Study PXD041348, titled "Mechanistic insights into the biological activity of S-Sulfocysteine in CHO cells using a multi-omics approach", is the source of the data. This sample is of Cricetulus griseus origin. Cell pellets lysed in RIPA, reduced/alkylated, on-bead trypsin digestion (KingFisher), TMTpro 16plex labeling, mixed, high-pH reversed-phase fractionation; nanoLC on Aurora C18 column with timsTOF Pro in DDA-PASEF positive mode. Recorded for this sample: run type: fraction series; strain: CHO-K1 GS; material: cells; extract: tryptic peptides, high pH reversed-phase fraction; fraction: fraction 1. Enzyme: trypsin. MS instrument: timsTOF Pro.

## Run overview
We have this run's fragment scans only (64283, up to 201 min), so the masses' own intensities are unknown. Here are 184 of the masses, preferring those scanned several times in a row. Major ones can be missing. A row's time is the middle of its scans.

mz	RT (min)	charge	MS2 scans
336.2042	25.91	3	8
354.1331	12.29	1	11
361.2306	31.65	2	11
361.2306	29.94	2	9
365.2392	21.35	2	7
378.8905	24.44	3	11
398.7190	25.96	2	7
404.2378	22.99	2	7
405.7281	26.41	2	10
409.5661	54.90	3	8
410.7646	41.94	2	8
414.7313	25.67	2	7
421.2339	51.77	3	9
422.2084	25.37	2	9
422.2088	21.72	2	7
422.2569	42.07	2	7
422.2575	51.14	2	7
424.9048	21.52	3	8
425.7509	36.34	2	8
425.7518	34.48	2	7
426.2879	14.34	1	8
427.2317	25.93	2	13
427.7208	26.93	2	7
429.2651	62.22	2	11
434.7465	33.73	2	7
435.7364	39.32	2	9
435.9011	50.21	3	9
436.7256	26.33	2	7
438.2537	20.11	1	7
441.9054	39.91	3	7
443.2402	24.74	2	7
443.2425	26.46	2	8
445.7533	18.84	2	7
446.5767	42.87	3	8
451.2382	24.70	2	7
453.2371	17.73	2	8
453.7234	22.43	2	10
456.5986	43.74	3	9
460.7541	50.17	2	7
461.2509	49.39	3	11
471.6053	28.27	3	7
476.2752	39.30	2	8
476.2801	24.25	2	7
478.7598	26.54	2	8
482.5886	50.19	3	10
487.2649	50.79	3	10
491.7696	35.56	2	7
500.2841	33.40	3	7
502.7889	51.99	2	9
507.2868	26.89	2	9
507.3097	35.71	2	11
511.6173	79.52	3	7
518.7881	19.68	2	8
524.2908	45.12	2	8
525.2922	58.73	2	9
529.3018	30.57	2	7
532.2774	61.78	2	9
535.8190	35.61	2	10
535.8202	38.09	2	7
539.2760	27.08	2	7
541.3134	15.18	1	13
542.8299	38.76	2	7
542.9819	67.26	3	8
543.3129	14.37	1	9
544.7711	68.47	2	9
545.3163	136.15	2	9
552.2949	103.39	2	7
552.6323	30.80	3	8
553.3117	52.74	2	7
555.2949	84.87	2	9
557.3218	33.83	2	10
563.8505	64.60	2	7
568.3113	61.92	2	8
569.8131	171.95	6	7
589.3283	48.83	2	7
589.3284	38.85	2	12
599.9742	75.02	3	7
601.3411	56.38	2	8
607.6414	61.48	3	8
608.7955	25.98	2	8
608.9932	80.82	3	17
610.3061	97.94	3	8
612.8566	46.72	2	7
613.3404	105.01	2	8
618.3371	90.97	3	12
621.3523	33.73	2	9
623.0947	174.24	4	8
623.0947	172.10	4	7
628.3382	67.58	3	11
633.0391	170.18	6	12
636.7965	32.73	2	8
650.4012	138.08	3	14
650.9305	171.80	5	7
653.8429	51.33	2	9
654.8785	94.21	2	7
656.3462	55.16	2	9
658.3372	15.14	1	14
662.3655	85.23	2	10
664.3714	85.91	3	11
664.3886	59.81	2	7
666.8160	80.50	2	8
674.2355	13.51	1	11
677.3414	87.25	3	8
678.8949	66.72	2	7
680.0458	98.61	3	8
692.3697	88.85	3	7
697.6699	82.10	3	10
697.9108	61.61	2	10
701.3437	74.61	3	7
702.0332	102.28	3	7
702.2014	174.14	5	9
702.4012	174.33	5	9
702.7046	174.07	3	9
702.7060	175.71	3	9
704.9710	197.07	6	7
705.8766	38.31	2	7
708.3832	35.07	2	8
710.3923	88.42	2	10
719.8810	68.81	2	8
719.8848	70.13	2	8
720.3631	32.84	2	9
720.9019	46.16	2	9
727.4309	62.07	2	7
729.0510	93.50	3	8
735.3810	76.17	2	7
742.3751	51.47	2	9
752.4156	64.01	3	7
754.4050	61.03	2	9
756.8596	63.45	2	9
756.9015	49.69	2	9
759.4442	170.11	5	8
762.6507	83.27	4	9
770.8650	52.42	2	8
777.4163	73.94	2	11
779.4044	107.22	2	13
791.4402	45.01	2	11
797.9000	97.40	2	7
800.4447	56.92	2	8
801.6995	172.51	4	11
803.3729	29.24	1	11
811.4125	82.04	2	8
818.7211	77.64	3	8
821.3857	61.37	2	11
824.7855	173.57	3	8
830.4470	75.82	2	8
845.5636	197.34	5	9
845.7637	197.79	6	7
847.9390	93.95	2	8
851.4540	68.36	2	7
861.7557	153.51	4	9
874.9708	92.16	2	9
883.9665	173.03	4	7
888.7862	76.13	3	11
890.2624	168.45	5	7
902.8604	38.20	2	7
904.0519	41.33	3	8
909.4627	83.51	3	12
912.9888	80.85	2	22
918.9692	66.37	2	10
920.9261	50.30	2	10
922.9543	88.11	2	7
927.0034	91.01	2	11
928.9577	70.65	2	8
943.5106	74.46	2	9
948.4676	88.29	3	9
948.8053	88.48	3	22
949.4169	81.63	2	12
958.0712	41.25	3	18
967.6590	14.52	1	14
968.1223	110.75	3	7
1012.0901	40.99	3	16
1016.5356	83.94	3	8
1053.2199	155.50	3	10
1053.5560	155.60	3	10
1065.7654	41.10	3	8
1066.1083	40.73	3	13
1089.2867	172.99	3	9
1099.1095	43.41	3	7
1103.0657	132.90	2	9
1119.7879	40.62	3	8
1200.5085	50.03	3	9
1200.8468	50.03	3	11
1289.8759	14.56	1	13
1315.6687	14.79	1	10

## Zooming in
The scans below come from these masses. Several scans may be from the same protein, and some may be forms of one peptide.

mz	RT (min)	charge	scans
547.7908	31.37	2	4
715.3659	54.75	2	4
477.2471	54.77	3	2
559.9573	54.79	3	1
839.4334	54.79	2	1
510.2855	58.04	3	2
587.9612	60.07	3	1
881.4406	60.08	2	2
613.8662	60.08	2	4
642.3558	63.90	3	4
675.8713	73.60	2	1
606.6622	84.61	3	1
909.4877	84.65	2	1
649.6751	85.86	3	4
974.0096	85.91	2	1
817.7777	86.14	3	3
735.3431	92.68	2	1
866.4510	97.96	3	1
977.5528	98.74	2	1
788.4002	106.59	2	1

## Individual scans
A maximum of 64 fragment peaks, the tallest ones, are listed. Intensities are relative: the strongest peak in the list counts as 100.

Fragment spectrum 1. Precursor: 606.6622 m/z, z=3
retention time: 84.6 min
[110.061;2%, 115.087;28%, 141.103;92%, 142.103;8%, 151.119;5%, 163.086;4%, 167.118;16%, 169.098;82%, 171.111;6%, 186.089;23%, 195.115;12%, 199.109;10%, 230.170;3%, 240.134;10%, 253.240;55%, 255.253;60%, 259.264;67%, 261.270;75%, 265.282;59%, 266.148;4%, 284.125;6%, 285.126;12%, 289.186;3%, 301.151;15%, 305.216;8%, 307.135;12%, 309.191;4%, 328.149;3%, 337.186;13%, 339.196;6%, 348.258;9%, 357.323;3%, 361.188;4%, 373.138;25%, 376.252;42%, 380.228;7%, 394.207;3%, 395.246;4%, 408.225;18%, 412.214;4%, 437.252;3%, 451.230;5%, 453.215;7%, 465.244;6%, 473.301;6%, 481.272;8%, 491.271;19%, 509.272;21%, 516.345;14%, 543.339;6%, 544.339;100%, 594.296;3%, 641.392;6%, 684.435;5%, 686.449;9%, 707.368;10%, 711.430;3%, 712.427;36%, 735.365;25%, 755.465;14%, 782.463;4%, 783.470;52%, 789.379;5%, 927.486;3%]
Assignments: {"y3+": 301.151, "b1+": 376.252, "b2+": 473.301, "b3+": 544.339, "b4+": 641.392, "b5+": 712.427, "b6+": 783.470, "y3-NH3+": 284.125, "a1+": 348.258, "a3+": 516.345, "a5+": 684.435, "int. APA": 240.134, "int. PAP": 266.148, "int. TPE": 328.149, "int. PAPA": 337.186, "int. PAPAA": 408.225, "int. PPAAAT": 509.272, "intact tag": 305.216}
Proposed peptides:
  (+304.21)-APAPAAPPAAATPEPQG (prob. 0.80)
From: Brain abundant, membrane attached signal protein 1 (LOC113833947, A0A8C2LTY0), if the peptide is right

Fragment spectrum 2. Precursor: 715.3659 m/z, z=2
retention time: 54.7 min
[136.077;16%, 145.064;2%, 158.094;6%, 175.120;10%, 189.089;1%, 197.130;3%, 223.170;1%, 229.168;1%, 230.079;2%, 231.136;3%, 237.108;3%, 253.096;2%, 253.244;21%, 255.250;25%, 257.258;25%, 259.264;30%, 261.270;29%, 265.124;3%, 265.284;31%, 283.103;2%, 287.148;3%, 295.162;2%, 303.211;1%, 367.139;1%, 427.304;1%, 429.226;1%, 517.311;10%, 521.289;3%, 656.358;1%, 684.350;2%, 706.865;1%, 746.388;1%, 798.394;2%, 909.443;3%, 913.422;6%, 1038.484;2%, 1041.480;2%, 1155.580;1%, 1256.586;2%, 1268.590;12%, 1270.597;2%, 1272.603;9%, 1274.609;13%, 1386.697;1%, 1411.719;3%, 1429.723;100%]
Assignments: {"y1+": 175.120, "y4+": 517.311, "y7+": 909.443, "y8+": 1038.484, "b2+": 521.289, "b3+": 684.350, "b4+": 798.394, "b5+": 913.422, "b6+": 1041.480, "y1-NH3+": 158.094, "a3+": 656.358, "p+": 1429.723, "Imm-Y": 136.077}
Proposed peptides:
  (+304.21)-SEYNDQLTR (prob. 0.99)
From: Carnitine O-palmitoyltransferase 2, mitochondrial (Cpt2, G3GTN3)

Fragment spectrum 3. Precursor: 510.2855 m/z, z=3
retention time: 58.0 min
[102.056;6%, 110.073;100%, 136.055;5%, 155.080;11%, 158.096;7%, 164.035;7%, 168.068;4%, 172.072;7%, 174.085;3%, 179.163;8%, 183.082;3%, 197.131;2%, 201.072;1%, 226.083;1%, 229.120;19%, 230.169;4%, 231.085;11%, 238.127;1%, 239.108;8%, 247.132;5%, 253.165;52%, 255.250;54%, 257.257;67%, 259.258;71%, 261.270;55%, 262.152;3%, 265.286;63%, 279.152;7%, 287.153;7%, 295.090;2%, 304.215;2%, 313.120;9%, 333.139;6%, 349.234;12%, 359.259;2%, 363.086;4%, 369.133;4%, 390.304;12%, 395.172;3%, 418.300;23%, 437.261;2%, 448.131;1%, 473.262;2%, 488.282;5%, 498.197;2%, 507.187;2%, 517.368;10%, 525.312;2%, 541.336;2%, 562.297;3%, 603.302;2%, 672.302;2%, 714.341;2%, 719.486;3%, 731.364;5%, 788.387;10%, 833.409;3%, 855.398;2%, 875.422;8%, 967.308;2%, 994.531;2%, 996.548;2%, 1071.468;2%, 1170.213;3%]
Assignments: {"y4+": 488.282, "y6+": 731.364, "y7+": 788.387, "y8+": 875.422, "b1+": 418.300, "b2+": 517.368, "y6-NH3+": 714.341, "a1+": 390.304, "Imm-E": 102.056, "Imm-H": 110.073}
Proposed peptides:
  (+304.21)-LVHSGNEEALR (prob. 0.98)
From: Carnitine O-palmitoyltransferase 2, mitochondrial (Cpt2, G3GTN3)

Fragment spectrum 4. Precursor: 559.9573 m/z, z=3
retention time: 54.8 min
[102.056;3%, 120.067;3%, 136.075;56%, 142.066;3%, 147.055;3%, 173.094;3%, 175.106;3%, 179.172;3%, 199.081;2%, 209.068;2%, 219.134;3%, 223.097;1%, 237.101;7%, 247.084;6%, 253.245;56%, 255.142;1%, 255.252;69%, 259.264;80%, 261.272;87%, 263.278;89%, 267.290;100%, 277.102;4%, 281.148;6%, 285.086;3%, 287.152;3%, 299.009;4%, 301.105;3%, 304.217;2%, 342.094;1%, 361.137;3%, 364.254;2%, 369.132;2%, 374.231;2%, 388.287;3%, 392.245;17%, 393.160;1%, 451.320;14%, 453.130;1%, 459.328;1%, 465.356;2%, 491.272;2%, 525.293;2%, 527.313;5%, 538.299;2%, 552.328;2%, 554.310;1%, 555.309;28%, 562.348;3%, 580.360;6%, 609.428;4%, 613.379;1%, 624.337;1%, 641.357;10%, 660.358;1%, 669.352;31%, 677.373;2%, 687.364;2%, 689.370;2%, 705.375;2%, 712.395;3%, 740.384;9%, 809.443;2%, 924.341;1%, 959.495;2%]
Assignments: {"y1+": 451.320, "y2+": 580.360, "y4+": 809.443, "b1+": 392.245, "b2+": 555.309, "b3+": 669.352, "b4+": 740.384, "y2-H2O+": 562.348, "y3-NH3+": 677.373, "a1+": 364.254, "a2+": 527.313, "a3+": 641.357, "a4+": 712.395, "Imm-E": 102.056, "Imm-Y": 136.075}
Proposed peptides:
  (+304.21)-SYNAEDNEK(+304.21) (prob. 0.99)
From: CXXC motif containing zinc binding protein (Czib, A0A8C2MA64)

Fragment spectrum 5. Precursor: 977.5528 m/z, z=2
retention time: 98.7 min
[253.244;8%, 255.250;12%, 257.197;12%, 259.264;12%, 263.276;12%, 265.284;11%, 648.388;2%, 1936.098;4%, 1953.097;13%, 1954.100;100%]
Assignments: {"b3+": 648.388, "p+": 1954.100}
Proposed peptides:
  (+304.21)-ETLPAEQDLTTK(+304.21) (prob. 0.60)
From: Proteasome subunit alpha type (Psma1, A0A8C2MK46), if the peptide is right

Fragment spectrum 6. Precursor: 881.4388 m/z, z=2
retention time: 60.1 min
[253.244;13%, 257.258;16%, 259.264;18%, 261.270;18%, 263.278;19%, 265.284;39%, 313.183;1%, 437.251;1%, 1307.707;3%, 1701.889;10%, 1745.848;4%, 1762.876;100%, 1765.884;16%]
Assignments: {"a1+": 437.251}
Proposed peptides:
  (+304.21)-C(+57.02)GNC(+57.02)GEISEK(+304.21) (prob. 0.60)
From: CXXC motif containing zinc binding protein (Czib, A0A8C2MA64), if the peptide is right

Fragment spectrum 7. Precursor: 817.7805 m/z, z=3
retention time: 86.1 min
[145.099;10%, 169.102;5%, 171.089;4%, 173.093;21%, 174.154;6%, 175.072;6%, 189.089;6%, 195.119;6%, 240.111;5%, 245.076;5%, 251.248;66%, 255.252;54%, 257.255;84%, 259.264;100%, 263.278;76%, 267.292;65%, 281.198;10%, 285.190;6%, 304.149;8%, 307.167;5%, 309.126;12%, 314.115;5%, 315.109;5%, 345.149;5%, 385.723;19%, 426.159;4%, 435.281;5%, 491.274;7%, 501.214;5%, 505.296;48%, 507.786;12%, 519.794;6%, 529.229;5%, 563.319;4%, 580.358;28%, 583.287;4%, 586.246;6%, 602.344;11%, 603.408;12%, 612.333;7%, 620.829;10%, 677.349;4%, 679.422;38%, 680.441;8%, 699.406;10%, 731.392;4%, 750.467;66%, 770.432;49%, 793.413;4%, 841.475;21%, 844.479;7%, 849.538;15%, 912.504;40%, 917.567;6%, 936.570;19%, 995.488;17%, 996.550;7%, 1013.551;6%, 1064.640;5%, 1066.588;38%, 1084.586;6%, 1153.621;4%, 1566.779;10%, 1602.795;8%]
Assignments: {"y2+": 580.358, "y3+": 679.422, "y4+": 750.467, "y5+": 849.538, "y6+": 936.570, "y7+": 1064.640, "b2+": 505.296, "b3+": 602.344, "b4+": 699.406, "b5+": 770.432, "b6+": 841.475, "b7+": 912.504, "b8+": 1013.551, "b9+": 1084.586, "b14+": 1602.795, "b9-H2O+": 1066.588, "b10-H2O+": 1153.621}
Proposed peptides:
  (+304.21)-EAPPAAATASSEQSVAVK(+304.21)E (prob. 0.99)
From: Brain abundant, membrane attached signal protein 1 (LOC113833947, A0A8C2LTY0)

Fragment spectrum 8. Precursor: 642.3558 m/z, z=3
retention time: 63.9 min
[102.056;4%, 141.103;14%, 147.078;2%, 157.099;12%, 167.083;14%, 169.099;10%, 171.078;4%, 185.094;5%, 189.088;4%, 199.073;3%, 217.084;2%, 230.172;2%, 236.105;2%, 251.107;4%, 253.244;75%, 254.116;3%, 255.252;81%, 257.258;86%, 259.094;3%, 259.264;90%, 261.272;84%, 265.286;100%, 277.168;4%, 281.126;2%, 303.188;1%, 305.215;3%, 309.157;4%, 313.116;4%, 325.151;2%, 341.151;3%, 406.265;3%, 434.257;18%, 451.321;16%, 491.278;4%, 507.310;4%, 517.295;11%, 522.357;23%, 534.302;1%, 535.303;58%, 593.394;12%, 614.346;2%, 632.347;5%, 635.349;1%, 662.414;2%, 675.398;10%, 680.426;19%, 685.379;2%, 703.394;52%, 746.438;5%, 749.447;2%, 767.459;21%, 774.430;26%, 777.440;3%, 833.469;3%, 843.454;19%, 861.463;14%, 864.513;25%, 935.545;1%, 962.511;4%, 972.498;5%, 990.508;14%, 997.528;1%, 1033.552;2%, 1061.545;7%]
Assignments: {"y1+": 451.321, "y2+": 522.357, "y3+": 593.394, "y4+": 680.426, "y5+": 767.459, "y6+": 864.513, "y7+": 935.545, "b1+": 434.257, "b2+": 535.303, "b4+": 703.394, "b5+": 774.430, "b6+": 861.463, "b7+": 990.508, "b8+": 1061.545, "y4-H2O+": 662.414, "y5-H2O+": 749.447, "b2-H2O+": 517.295, "b3-H2O+": 614.346, "b4-H2O+": 685.379, "b6-H2O+": 843.454, "b7-H2O+": 972.498, "a1+": 406.265, "a2+": 507.310, "a4+": 675.398, "a5+": 746.438, "a6+": 833.469, "a7+": 962.511, "a8+": 1033.552, "Imm-E": 102.056, "intact tag": 305.215}
Proposed peptides:
  (+304.21)-ETPAASEAPSSAAK(+304.21) (prob. 0.99)
From: Brain abundant, membrane attached signal protein 1 (LOC113833947, A0A8C2LTY0)

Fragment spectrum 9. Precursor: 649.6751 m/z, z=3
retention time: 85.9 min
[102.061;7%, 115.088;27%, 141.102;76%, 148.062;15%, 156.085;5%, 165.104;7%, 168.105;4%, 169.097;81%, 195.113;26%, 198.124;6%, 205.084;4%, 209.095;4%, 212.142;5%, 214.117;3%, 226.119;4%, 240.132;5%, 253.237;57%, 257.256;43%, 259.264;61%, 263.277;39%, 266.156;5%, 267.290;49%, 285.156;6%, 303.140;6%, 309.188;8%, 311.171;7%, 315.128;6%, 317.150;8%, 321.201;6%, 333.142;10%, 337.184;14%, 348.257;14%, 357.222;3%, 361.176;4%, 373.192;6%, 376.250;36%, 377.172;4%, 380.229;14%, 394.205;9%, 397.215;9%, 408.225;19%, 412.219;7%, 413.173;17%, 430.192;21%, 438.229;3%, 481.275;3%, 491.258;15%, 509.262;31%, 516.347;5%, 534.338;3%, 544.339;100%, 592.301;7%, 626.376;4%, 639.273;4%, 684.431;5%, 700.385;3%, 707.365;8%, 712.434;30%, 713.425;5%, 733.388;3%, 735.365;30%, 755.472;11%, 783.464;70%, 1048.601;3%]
Assignments: {"y1+": 148.062, "y2+": 205.084, "y3+": 333.142, "y4+": 430.192, "b1+": 376.250, "b3+": 544.339, "b5+": 712.434, "b6+": 783.464, "b9+": 1048.601, "y3-H2O+": 315.128, "y4-NH3+": 413.173, "y6-NH3+": 639.273, "a1+": 348.257, "a3+": 516.347, "a5+": 684.431, "a6+": 755.472, "int. AAA": 214.117, "int. APA": 240.132, "int. APAA": 311.171, "int. PAPA": 337.184, "int. PAPAA": 408.225, "int. PAAAT": 412.219}
Proposed peptides:
  (+304.21)-APAPAAPPAAATPEPQGE (prob. 0.99)
From: Brain abundant, membrane attached signal protein 1 (LOC113833947, A0A8C2LTY0)

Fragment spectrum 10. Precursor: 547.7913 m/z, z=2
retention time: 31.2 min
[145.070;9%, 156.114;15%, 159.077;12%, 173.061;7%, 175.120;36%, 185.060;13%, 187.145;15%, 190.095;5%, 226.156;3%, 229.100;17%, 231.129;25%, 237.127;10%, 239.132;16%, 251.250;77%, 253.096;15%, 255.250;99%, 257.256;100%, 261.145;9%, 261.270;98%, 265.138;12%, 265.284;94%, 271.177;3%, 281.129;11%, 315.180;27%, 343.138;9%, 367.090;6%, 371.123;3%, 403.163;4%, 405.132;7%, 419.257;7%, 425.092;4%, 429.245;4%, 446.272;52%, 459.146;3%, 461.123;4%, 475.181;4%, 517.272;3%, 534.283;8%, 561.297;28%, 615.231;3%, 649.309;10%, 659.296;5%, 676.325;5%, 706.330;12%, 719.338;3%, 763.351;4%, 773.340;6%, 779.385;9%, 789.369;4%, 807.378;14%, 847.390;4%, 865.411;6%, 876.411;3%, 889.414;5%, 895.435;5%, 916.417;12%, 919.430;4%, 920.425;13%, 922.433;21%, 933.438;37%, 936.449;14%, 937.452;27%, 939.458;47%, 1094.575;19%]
Assignments: {"y1+": 175.120, "y4+": 446.272, "y5+": 561.297, "y6+": 676.325, "b1+": 419.257, "b2+": 534.283, "b3+": 649.309, "b4+": 706.330, "b5+": 807.378, "y2-NH3+": 271.177, "y4-NH3+": 429.245, "y6-NH3+": 659.296, "b5-H2O+": 789.369, "a5+": 779.385, "p+": 1094.575}
Proposed peptides:
  (+304.21)-NDDGTIR (prob. 0.99)
From: Aldo-keto reductase family 1 member A1 (AKR1A1, O70473)

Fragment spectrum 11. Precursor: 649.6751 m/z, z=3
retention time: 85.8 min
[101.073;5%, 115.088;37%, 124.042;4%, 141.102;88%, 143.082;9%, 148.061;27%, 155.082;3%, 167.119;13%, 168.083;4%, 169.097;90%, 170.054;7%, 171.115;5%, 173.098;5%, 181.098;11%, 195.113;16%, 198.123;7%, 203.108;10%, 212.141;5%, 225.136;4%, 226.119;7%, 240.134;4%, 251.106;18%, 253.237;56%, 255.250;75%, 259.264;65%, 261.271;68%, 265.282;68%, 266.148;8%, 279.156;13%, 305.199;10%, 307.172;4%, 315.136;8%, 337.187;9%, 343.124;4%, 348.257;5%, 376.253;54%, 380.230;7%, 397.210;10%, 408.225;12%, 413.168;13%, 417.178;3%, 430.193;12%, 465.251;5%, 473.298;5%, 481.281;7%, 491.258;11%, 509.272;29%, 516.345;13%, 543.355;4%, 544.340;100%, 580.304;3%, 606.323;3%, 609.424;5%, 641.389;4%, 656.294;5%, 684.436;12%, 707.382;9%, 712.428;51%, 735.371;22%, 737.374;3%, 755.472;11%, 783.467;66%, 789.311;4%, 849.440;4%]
Same precursor as scan 9 and at about the same time. Shared peaks include scan 9's b1+, b3+, b5+, b6+, y1+ and y4+.
Assignments: {"y1+": 148.061, "y4+": 430.193, "y6+": 656.294, "b1+": 376.253, "b2+": 473.298, "b3+": 544.340, "b4+": 641.389, "b5+": 712.428, "b6+": 783.467, "y3-H2O+": 315.136, "y4-NH3+": 413.168, "a1+": 348.257, "a3+": 516.345, "a5+": 684.436, "a6+": 755.472, "int. APA": 240.134, "int. PAP": 266.148, "int. PAPA": 337.187, "int. PAPAA": 408.225, "int. PPAAAT": 509.272}
Proposed peptides:
  (+304.21)-APAPAAPPAAATPEPQGE (prob. 0.99)
From: Brain abundant, membrane attached signal protein 1 (LOC113833947, A0A8C2LTY0)

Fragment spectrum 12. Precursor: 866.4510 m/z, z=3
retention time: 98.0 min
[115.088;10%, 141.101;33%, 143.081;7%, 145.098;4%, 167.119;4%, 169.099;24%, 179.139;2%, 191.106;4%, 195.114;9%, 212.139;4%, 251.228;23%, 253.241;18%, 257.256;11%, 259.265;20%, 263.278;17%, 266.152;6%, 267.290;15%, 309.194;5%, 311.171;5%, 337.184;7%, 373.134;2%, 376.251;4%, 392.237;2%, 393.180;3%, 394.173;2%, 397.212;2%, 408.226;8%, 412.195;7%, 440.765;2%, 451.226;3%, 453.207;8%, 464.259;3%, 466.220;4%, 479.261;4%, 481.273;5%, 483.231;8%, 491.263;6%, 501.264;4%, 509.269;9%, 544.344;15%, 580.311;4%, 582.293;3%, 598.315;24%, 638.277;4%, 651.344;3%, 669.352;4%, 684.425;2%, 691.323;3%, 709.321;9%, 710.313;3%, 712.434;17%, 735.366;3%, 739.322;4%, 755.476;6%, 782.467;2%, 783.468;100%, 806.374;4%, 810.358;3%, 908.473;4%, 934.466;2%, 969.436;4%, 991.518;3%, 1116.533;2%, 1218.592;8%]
Compared with scan 9, the neutral mass is about 650.33 Da heavier. The peaks in common include that scan's b1+, b3+, b5+ and b6+.
Assignments: {"y2+": 191.106, "y6+": 501.264, "y7+": 598.315, "y8+": 669.352, "b1+": 376.251, "b3+": 544.344, "b5+": 712.434, "b6+": 783.468, "y7-H2O+": 580.311, "y8-H2O+": 651.344, "a6+": 755.476, "int. PAP": 266.152, "int. APAA": 311.171, "int. PAPA": 337.184, "int. PAPAA": 408.226, "int. PPAAAT": 509.269, "int. PEPQGE": 638.277}
Proposed peptides:
  (+304.21)-APAPAAPPAAATPEPQGEAPPAAATA (prob. 0.90)
From: Brain abundant, membrane attached signal protein 1 (LOC113833947, A0A8C2LTY0)

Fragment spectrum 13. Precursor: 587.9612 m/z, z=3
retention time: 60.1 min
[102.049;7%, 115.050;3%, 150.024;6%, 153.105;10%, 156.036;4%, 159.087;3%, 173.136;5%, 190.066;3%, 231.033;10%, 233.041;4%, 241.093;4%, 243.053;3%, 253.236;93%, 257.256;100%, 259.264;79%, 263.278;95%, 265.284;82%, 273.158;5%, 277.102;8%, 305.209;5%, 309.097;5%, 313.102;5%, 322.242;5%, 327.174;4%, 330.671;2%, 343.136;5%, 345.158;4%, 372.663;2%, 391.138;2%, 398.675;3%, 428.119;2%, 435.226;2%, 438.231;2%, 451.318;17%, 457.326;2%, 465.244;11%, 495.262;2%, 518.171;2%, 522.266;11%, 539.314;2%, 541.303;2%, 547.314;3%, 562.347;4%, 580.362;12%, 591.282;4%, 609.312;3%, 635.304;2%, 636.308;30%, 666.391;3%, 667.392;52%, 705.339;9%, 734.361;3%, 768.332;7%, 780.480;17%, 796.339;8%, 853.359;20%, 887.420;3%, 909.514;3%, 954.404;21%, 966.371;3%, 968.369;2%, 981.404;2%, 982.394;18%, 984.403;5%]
Assignments: {"y1+": 451.318, "y2+": 580.362, "y3+": 667.392, "y4+": 780.480, "y5+": 909.514, "b1+": 465.244, "b2+": 522.266, "b3+": 636.308, "b4+": 796.339, "b5+": 853.359, "b6+": 982.394, "y2-H2O+": 562.347, "a6+": 954.404}
Proposed peptides:
  (+304.21)-C(+57.02)GNC(+57.02)GEISEK(+304.21) (prob. 0.99)
From: CXXC motif containing zinc binding protein (Czib, A0A8C2MA64)

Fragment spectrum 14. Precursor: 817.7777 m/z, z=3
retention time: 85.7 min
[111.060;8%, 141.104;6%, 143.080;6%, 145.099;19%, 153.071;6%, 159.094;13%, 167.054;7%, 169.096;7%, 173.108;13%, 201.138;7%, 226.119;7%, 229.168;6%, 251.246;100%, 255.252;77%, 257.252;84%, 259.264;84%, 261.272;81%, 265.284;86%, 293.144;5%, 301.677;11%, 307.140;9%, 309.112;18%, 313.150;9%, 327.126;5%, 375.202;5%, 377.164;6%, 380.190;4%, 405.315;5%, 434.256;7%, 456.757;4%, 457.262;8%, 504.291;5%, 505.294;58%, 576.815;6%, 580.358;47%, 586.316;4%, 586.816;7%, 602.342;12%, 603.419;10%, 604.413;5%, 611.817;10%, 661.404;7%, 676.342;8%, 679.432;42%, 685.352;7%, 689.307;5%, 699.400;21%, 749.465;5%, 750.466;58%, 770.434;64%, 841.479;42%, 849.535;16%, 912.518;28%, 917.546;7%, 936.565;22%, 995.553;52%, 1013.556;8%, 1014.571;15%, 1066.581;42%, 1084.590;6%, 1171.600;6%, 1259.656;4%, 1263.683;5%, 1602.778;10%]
The same precursor as scan 7 and at about the same time. The peaks in common include that scan's b8+, b9+, b14+, y2+, y3+, y4+, y5+ and y6+.
Assignments: {"y2+": 580.358, "y3+": 679.432, "y4+": 750.466, "y5+": 849.535, "y6+": 936.565, "b1+": 434.256, "b2+": 505.294, "b3+": 602.342, "b4+": 699.400, "b5+": 770.434, "b6+": 841.479, "b7+": 912.518, "b8+": 1013.556, "b9+": 1084.590, "b14+": 1602.778, "y9-NH3+": 1263.683, "b8-H2O+": 995.553, "b9-H2O+": 1066.581}
Proposed peptides:
  (+304.21)-EAPPAAATASSEQSVAVK(+304.21)E (prob. 0.99)
From: Brain abundant, membrane attached signal protein 1 (LOC113833947, A0A8C2LTY0)

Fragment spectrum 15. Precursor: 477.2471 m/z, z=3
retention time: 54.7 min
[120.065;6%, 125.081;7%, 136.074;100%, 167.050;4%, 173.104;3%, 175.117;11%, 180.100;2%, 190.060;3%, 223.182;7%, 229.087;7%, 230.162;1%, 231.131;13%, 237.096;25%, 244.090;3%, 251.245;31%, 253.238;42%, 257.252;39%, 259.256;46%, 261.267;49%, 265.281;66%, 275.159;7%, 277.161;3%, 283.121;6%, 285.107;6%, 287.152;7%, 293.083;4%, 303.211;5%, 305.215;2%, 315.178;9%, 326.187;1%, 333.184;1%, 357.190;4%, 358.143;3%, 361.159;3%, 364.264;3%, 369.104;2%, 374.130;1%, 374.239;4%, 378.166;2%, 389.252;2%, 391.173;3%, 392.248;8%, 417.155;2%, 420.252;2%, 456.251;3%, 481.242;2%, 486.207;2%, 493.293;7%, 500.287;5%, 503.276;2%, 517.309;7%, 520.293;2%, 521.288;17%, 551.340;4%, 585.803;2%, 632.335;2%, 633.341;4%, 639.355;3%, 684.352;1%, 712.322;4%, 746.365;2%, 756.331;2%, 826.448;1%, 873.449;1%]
Same neutral mass as scan 2, at another charge and at about the same time. The peaks in common include that scan's b2+, b3+, y1+ and y4+.
Assignments: {"y1+": 175.117, "y3+": 389.252, "y4+": 517.309, "y5+": 632.335, "y6+": 746.365, "b1+": 392.248, "b2+": 521.288, "b3+": 684.352, "y4-NH3+": 500.287, "b2-H2O+": 503.276, "a2+": 493.293, "Imm-Y": 136.074, "intact tag": 305.215}
Proposed peptides:
  (+304.21)-SEYNDQLTR (prob. 0.99)
From: Carnitine O-palmitoyltransferase 2, mitochondrial (Cpt2, G3GTN3)

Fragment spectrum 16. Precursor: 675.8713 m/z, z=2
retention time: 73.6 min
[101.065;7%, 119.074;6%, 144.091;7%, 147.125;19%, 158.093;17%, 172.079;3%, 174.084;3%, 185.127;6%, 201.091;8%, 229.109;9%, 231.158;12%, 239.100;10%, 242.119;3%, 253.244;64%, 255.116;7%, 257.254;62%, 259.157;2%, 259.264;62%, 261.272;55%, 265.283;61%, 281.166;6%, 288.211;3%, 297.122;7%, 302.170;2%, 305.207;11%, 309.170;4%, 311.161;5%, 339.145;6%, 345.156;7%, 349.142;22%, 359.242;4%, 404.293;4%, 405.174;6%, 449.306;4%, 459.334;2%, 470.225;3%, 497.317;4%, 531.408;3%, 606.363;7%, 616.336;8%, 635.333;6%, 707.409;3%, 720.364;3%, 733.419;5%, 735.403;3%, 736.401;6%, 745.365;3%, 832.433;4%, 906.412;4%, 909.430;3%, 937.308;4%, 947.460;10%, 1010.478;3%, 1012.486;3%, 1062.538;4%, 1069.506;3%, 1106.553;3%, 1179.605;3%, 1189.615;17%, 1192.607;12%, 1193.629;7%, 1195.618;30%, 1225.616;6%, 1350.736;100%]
Assignments: {"y3+": 359.242, "y5+": 616.336, "y8+": 947.460, "b3+": 606.363, "b4+": 735.403, "y1-NH3+": 158.093, "a4+": 707.409, "p+": 1350.736}
Proposed peptides:
  (+304.21)-VMAEQEAIR (prob. 0.90)
From: Absent in melanoma 2 (LOC100750381, G3H811)

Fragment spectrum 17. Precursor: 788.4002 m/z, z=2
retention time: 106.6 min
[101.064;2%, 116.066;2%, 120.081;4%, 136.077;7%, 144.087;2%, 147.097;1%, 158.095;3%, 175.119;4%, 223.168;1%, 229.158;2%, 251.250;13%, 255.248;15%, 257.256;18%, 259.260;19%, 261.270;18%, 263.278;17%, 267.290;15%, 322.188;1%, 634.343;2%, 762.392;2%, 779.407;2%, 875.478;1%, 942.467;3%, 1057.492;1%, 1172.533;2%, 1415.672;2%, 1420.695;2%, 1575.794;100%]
Assignments: {"y1+": 175.119, "y2+": 322.188, "y7+": 942.467, "y8+": 1057.492, "y9+": 1172.533, "b3+": 634.343, "b4+": 762.392, "b5+": 875.478, "y1-NH3+": 158.095, "p-H2O++": 779.407, "p+": 1575.794, "Imm-F": 120.081, "Imm-Y": 136.077}
Proposed peptides:
  (+304.21)-VDDQIYSEFR (prob. 0.90)
From: Putative UPF0368 protein Cxorf26 like protein (H671_xg20247, A0A061HUS1)

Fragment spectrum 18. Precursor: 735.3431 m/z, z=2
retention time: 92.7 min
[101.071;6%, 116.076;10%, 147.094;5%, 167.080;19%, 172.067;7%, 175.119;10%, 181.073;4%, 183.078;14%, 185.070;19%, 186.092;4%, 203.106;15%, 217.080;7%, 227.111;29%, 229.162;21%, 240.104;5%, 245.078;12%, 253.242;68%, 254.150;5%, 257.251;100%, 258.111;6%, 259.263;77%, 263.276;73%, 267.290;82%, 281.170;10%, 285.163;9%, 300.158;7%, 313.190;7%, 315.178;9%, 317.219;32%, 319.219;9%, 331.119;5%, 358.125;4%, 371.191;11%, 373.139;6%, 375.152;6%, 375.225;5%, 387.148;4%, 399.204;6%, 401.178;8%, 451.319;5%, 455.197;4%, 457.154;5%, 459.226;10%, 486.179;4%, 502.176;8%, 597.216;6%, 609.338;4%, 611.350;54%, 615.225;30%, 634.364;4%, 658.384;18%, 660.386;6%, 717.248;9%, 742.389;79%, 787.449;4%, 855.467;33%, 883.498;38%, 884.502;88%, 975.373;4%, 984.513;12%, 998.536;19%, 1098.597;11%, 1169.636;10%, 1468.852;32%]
Assignments: {"y1+": 451.319, "y2+": 611.350, "y3+": 742.389, "y4+": 855.467, "y5+": 984.513, "b3+": 358.125, "b4+": 486.179, "b5+": 615.225, "b5-H2O+": 597.216, "Imm-Q": 101.071}
Proposed peptides:
  (+42.01)-ADEQEIMC(+57.02)K(+304.21) (prob. 0.90)
From: Zinc finger C4H2 domain-containing protein isoform X1 (Zc4h2, A0A9J7GLC4)

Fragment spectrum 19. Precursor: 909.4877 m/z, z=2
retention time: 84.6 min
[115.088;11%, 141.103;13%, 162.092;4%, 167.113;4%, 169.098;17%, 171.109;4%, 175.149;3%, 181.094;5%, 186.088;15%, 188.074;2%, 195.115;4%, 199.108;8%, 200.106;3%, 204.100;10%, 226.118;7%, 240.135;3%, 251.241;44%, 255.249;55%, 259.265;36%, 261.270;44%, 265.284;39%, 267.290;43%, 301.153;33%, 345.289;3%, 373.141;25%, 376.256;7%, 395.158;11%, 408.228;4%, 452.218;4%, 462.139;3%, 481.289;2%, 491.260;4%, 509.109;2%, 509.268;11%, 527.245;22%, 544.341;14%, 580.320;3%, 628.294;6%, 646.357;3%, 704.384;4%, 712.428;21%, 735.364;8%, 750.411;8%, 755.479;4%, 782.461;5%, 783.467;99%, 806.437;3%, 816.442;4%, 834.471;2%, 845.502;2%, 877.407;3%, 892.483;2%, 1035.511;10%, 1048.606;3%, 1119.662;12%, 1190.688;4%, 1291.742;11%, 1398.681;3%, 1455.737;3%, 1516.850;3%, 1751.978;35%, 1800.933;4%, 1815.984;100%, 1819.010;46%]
Relative to scan 9, the neutral mass is about 129.04 Da lighter. Shared peaks include scan 9's b1+, b3+, b5+, b6+ and b9+. Moved by the same mass: that scan's y3+ to 204.100 (y2+ here), y4+ to 301.153 (y3+ here).
Assignments: {"y2+": 204.100, "y3+": 301.153, "y5+": 527.245, "y6+": 628.294, "y11+": 1035.511, "b1+": 376.256, "b3+": 544.341, "b5+": 712.428, "b6+": 783.467, "b9+": 1048.606, "b10+": 1119.662, "b11+": 1190.688, "b12+": 1291.742, "y2-H2O+": 186.088, "a6+": 755.479, "int. APA": 240.135}
Proposed peptides:
  (+304.21)-APAPAAPPAAATPEPQG (prob. 0.99)
From: Brain abundant, membrane attached signal protein 1 (LOC113833947, A0A8C2LTY0)

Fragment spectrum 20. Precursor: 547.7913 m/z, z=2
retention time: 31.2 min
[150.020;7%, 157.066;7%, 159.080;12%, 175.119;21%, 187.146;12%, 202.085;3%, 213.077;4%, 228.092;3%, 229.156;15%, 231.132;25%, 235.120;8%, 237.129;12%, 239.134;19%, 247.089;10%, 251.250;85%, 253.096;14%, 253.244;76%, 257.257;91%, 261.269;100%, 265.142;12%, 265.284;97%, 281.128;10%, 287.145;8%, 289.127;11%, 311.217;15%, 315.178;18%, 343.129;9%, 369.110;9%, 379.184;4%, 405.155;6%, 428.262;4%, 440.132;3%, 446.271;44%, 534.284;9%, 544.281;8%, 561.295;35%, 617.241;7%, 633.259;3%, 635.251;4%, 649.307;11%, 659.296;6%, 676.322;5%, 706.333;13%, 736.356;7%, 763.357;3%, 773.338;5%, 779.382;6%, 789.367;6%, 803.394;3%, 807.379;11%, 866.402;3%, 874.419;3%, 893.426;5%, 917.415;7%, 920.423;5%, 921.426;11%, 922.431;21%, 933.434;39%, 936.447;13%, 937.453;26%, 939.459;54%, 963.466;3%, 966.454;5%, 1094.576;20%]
Same precursor as scan 10 and at about the same time. Recurring here: scan 10's b2+, b3+, b4+, b5+, y1+, y4+, y5+ and y6+.
Assignments: {"y1+": 175.119, "y4+": 446.271, "y5+": 561.295, "y6+": 676.322, "b2+": 534.284, "b3+": 649.307, "b4+": 706.333, "b5+": 807.379, "y4-H2O+": 428.262, "y5-NH3+": 544.281, "y6-NH3+": 659.296, "b5-H2O+": 789.367, "a5+": 779.382, "p+": 1094.576}
Proposed peptides:
  (+304.21)-NDDGTIR (prob. 0.99)
From: Aldo-keto reductase family 1 member A1 (AKR1A1, O70473)

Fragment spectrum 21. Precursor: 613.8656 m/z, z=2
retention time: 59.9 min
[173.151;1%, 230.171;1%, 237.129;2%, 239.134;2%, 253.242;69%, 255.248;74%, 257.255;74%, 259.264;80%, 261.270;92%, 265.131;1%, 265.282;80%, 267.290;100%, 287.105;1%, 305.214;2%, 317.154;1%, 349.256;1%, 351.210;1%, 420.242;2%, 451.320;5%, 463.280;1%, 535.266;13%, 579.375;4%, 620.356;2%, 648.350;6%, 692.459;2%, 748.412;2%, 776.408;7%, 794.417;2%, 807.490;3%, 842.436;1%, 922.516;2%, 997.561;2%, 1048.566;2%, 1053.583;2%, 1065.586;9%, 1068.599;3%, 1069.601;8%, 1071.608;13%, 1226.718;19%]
Assignments: -
Proposed peptides: unassigned

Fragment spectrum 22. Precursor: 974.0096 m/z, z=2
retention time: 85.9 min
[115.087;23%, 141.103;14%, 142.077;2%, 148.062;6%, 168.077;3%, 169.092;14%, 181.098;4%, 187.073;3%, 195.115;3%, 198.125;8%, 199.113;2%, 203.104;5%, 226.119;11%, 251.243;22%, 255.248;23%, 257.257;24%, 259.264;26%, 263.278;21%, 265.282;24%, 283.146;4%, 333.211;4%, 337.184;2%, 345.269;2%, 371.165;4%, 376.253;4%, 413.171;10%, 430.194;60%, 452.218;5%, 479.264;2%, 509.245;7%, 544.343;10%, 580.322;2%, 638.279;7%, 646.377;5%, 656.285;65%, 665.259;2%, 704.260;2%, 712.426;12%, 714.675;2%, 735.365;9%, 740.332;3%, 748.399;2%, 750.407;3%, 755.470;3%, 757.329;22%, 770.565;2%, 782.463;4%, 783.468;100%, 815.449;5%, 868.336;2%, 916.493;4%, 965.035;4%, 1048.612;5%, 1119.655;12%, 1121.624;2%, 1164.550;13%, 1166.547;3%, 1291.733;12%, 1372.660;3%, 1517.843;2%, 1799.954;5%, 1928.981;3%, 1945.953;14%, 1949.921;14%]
The same neutral mass as scan 9, in a different charge state and at about the same time. The peaks in common include that scan's b1+, b3+, b5+, b6+, b9+, y1+ and y4+.
Assignments: {"y1+": 148.062, "y4+": 430.194, "y6+": 656.285, "y7+": 757.329, "y12+": 1164.550, "b1+": 376.253, "b3+": 544.343, "b5+": 712.426, "b6+": 783.468, "b9+": 1048.612, "b10+": 1119.655, "b12+": 1291.733, "b14+": 1517.843, "b17+": 1799.954, "y2-H2O+": 187.073, "y4-NH3+": 413.171, "y6-H2O+": 638.279, "a6+": 755.470, "int. PP": 195.115, "int. PQ-CO": 198.125, "int. PQ": 226.119}
Proposed peptides:
  (+304.21)-APAPAAPPAAATPEPQGE (prob. 0.99)
From: Brain abundant, membrane attached signal protein 1 (LOC113833947, A0A8C2LTY0)

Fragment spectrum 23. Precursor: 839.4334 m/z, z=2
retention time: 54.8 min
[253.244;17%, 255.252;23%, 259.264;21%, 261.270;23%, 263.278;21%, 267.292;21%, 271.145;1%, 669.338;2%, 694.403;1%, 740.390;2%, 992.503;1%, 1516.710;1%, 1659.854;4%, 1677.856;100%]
Assignments: {"y3+": 694.403, "b4+": 740.390, "y6-NH3+": 992.503, "p+": 1677.856}
Proposed peptides:
  (+304.21)-SYNAEDNEK(+304.21) (prob. 0.90)
From: CXXC motif containing zinc binding protein (Czib, A0A8C2MA64)

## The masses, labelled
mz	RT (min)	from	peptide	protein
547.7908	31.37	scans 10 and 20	(+304.21)-NDDGTIR	AKR1A1
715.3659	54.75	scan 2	(+304.21)-SEYNDQLTR	Cpt2
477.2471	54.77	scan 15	(+304.21)-SEYNDQLTR	Cpt2
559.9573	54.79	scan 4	(+304.21)-SYNAEDNEK(+304.21)	Czib
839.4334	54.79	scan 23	(+304.21)-SYNAEDNEK(+304.21)	Czib
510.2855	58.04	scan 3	(+304.21)-LVHSGNEEALR	Cpt2
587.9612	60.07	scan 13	(+304.21)-C(+57.02)GNC(+57.02)GEISEK(+304.21)	Czib
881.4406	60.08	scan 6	(+304.21)-C(+57.02)GNC(+57.02)GEISEK(+304.21) (uncertain)	Czib, if the peptide is right
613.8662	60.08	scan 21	unassigned	-
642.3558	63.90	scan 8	(+304.21)-ETPAASEAPSSAAK(+304.21)	Brain abundant, membrane attached signal protein 1 (A0A8C2LTY0)
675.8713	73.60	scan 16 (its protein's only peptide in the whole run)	(+304.21)-VMAEQEAIR	Absent in melanoma 2 (G3H811) (rests on one peptide)
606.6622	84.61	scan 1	(+304.21)-APAPAAPPAAATPEPQG (uncertain)	Brain abundant, membrane attached signal protein 1 (A0A8C2LTY0), if the peptide is right
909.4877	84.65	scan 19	(+304.21)-APAPAAPPAAATPEPQG	Brain abundant, membrane attached signal protein 1 (A0A8C2LTY0)
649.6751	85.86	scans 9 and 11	(+304.21)-APAPAAPPAAATPEPQGE	Brain abundant, membrane attached signal protein 1 (A0A8C2LTY0)
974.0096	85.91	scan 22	(+304.21)-APAPAAPPAAATPEPQGE	Brain abundant, membrane attached signal protein 1 (A0A8C2LTY0)
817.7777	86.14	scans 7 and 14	(+304.21)-EAPPAAATASSEQSVAVK(+304.21)E	Brain abundant, membrane attached signal protein 1 (A0A8C2LTY0)
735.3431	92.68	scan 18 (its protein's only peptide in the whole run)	(+42.01)-ADEQEIMC(+57.02)K(+304.21)	Zc4h2 (rests on one peptide)
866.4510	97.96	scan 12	(+304.21)-APAPAAPPAAATPEPQGEAPPAAATA	Brain abundant, membrane attached signal protein 1 (A0A8C2LTY0)
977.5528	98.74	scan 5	(+304.21)-ETLPAEQDLTTK(+304.21) (uncertain)	Psma1, if the peptide is right
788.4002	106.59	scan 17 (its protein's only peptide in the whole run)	(+304.21)-VDDQIYSEFR	Putative UPF0368 protein Cxorf26 like protein (A0A061HUS1) (rests on one peptide)

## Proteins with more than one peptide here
- Scans 2, 3 and 15: 2 peptides of Carnitine O-palmitoyltransferase 2, mitochondrial (Cpt2, G3GTN3). These scans cover residues 144-152 and 307-317 of its 659 residues.
- Scans 4, 13 and 23: 2 peptides of CXXC motif containing zinc binding protein (Czib, A0A8C2MA64). These scans cover residues 33-42 and 85-93 of its 160 residues. Scan 6 may belong here too.
- Scans 7, 8, 9, 11, 12, 14, 19 and 22: 5 peptides of Brain abundant, membrane attached signal protein 1 (LOC113833947, A0A8C2LTY0). These scans cover residues 183-232 of its 232 residues. Scan 1 may belong here too.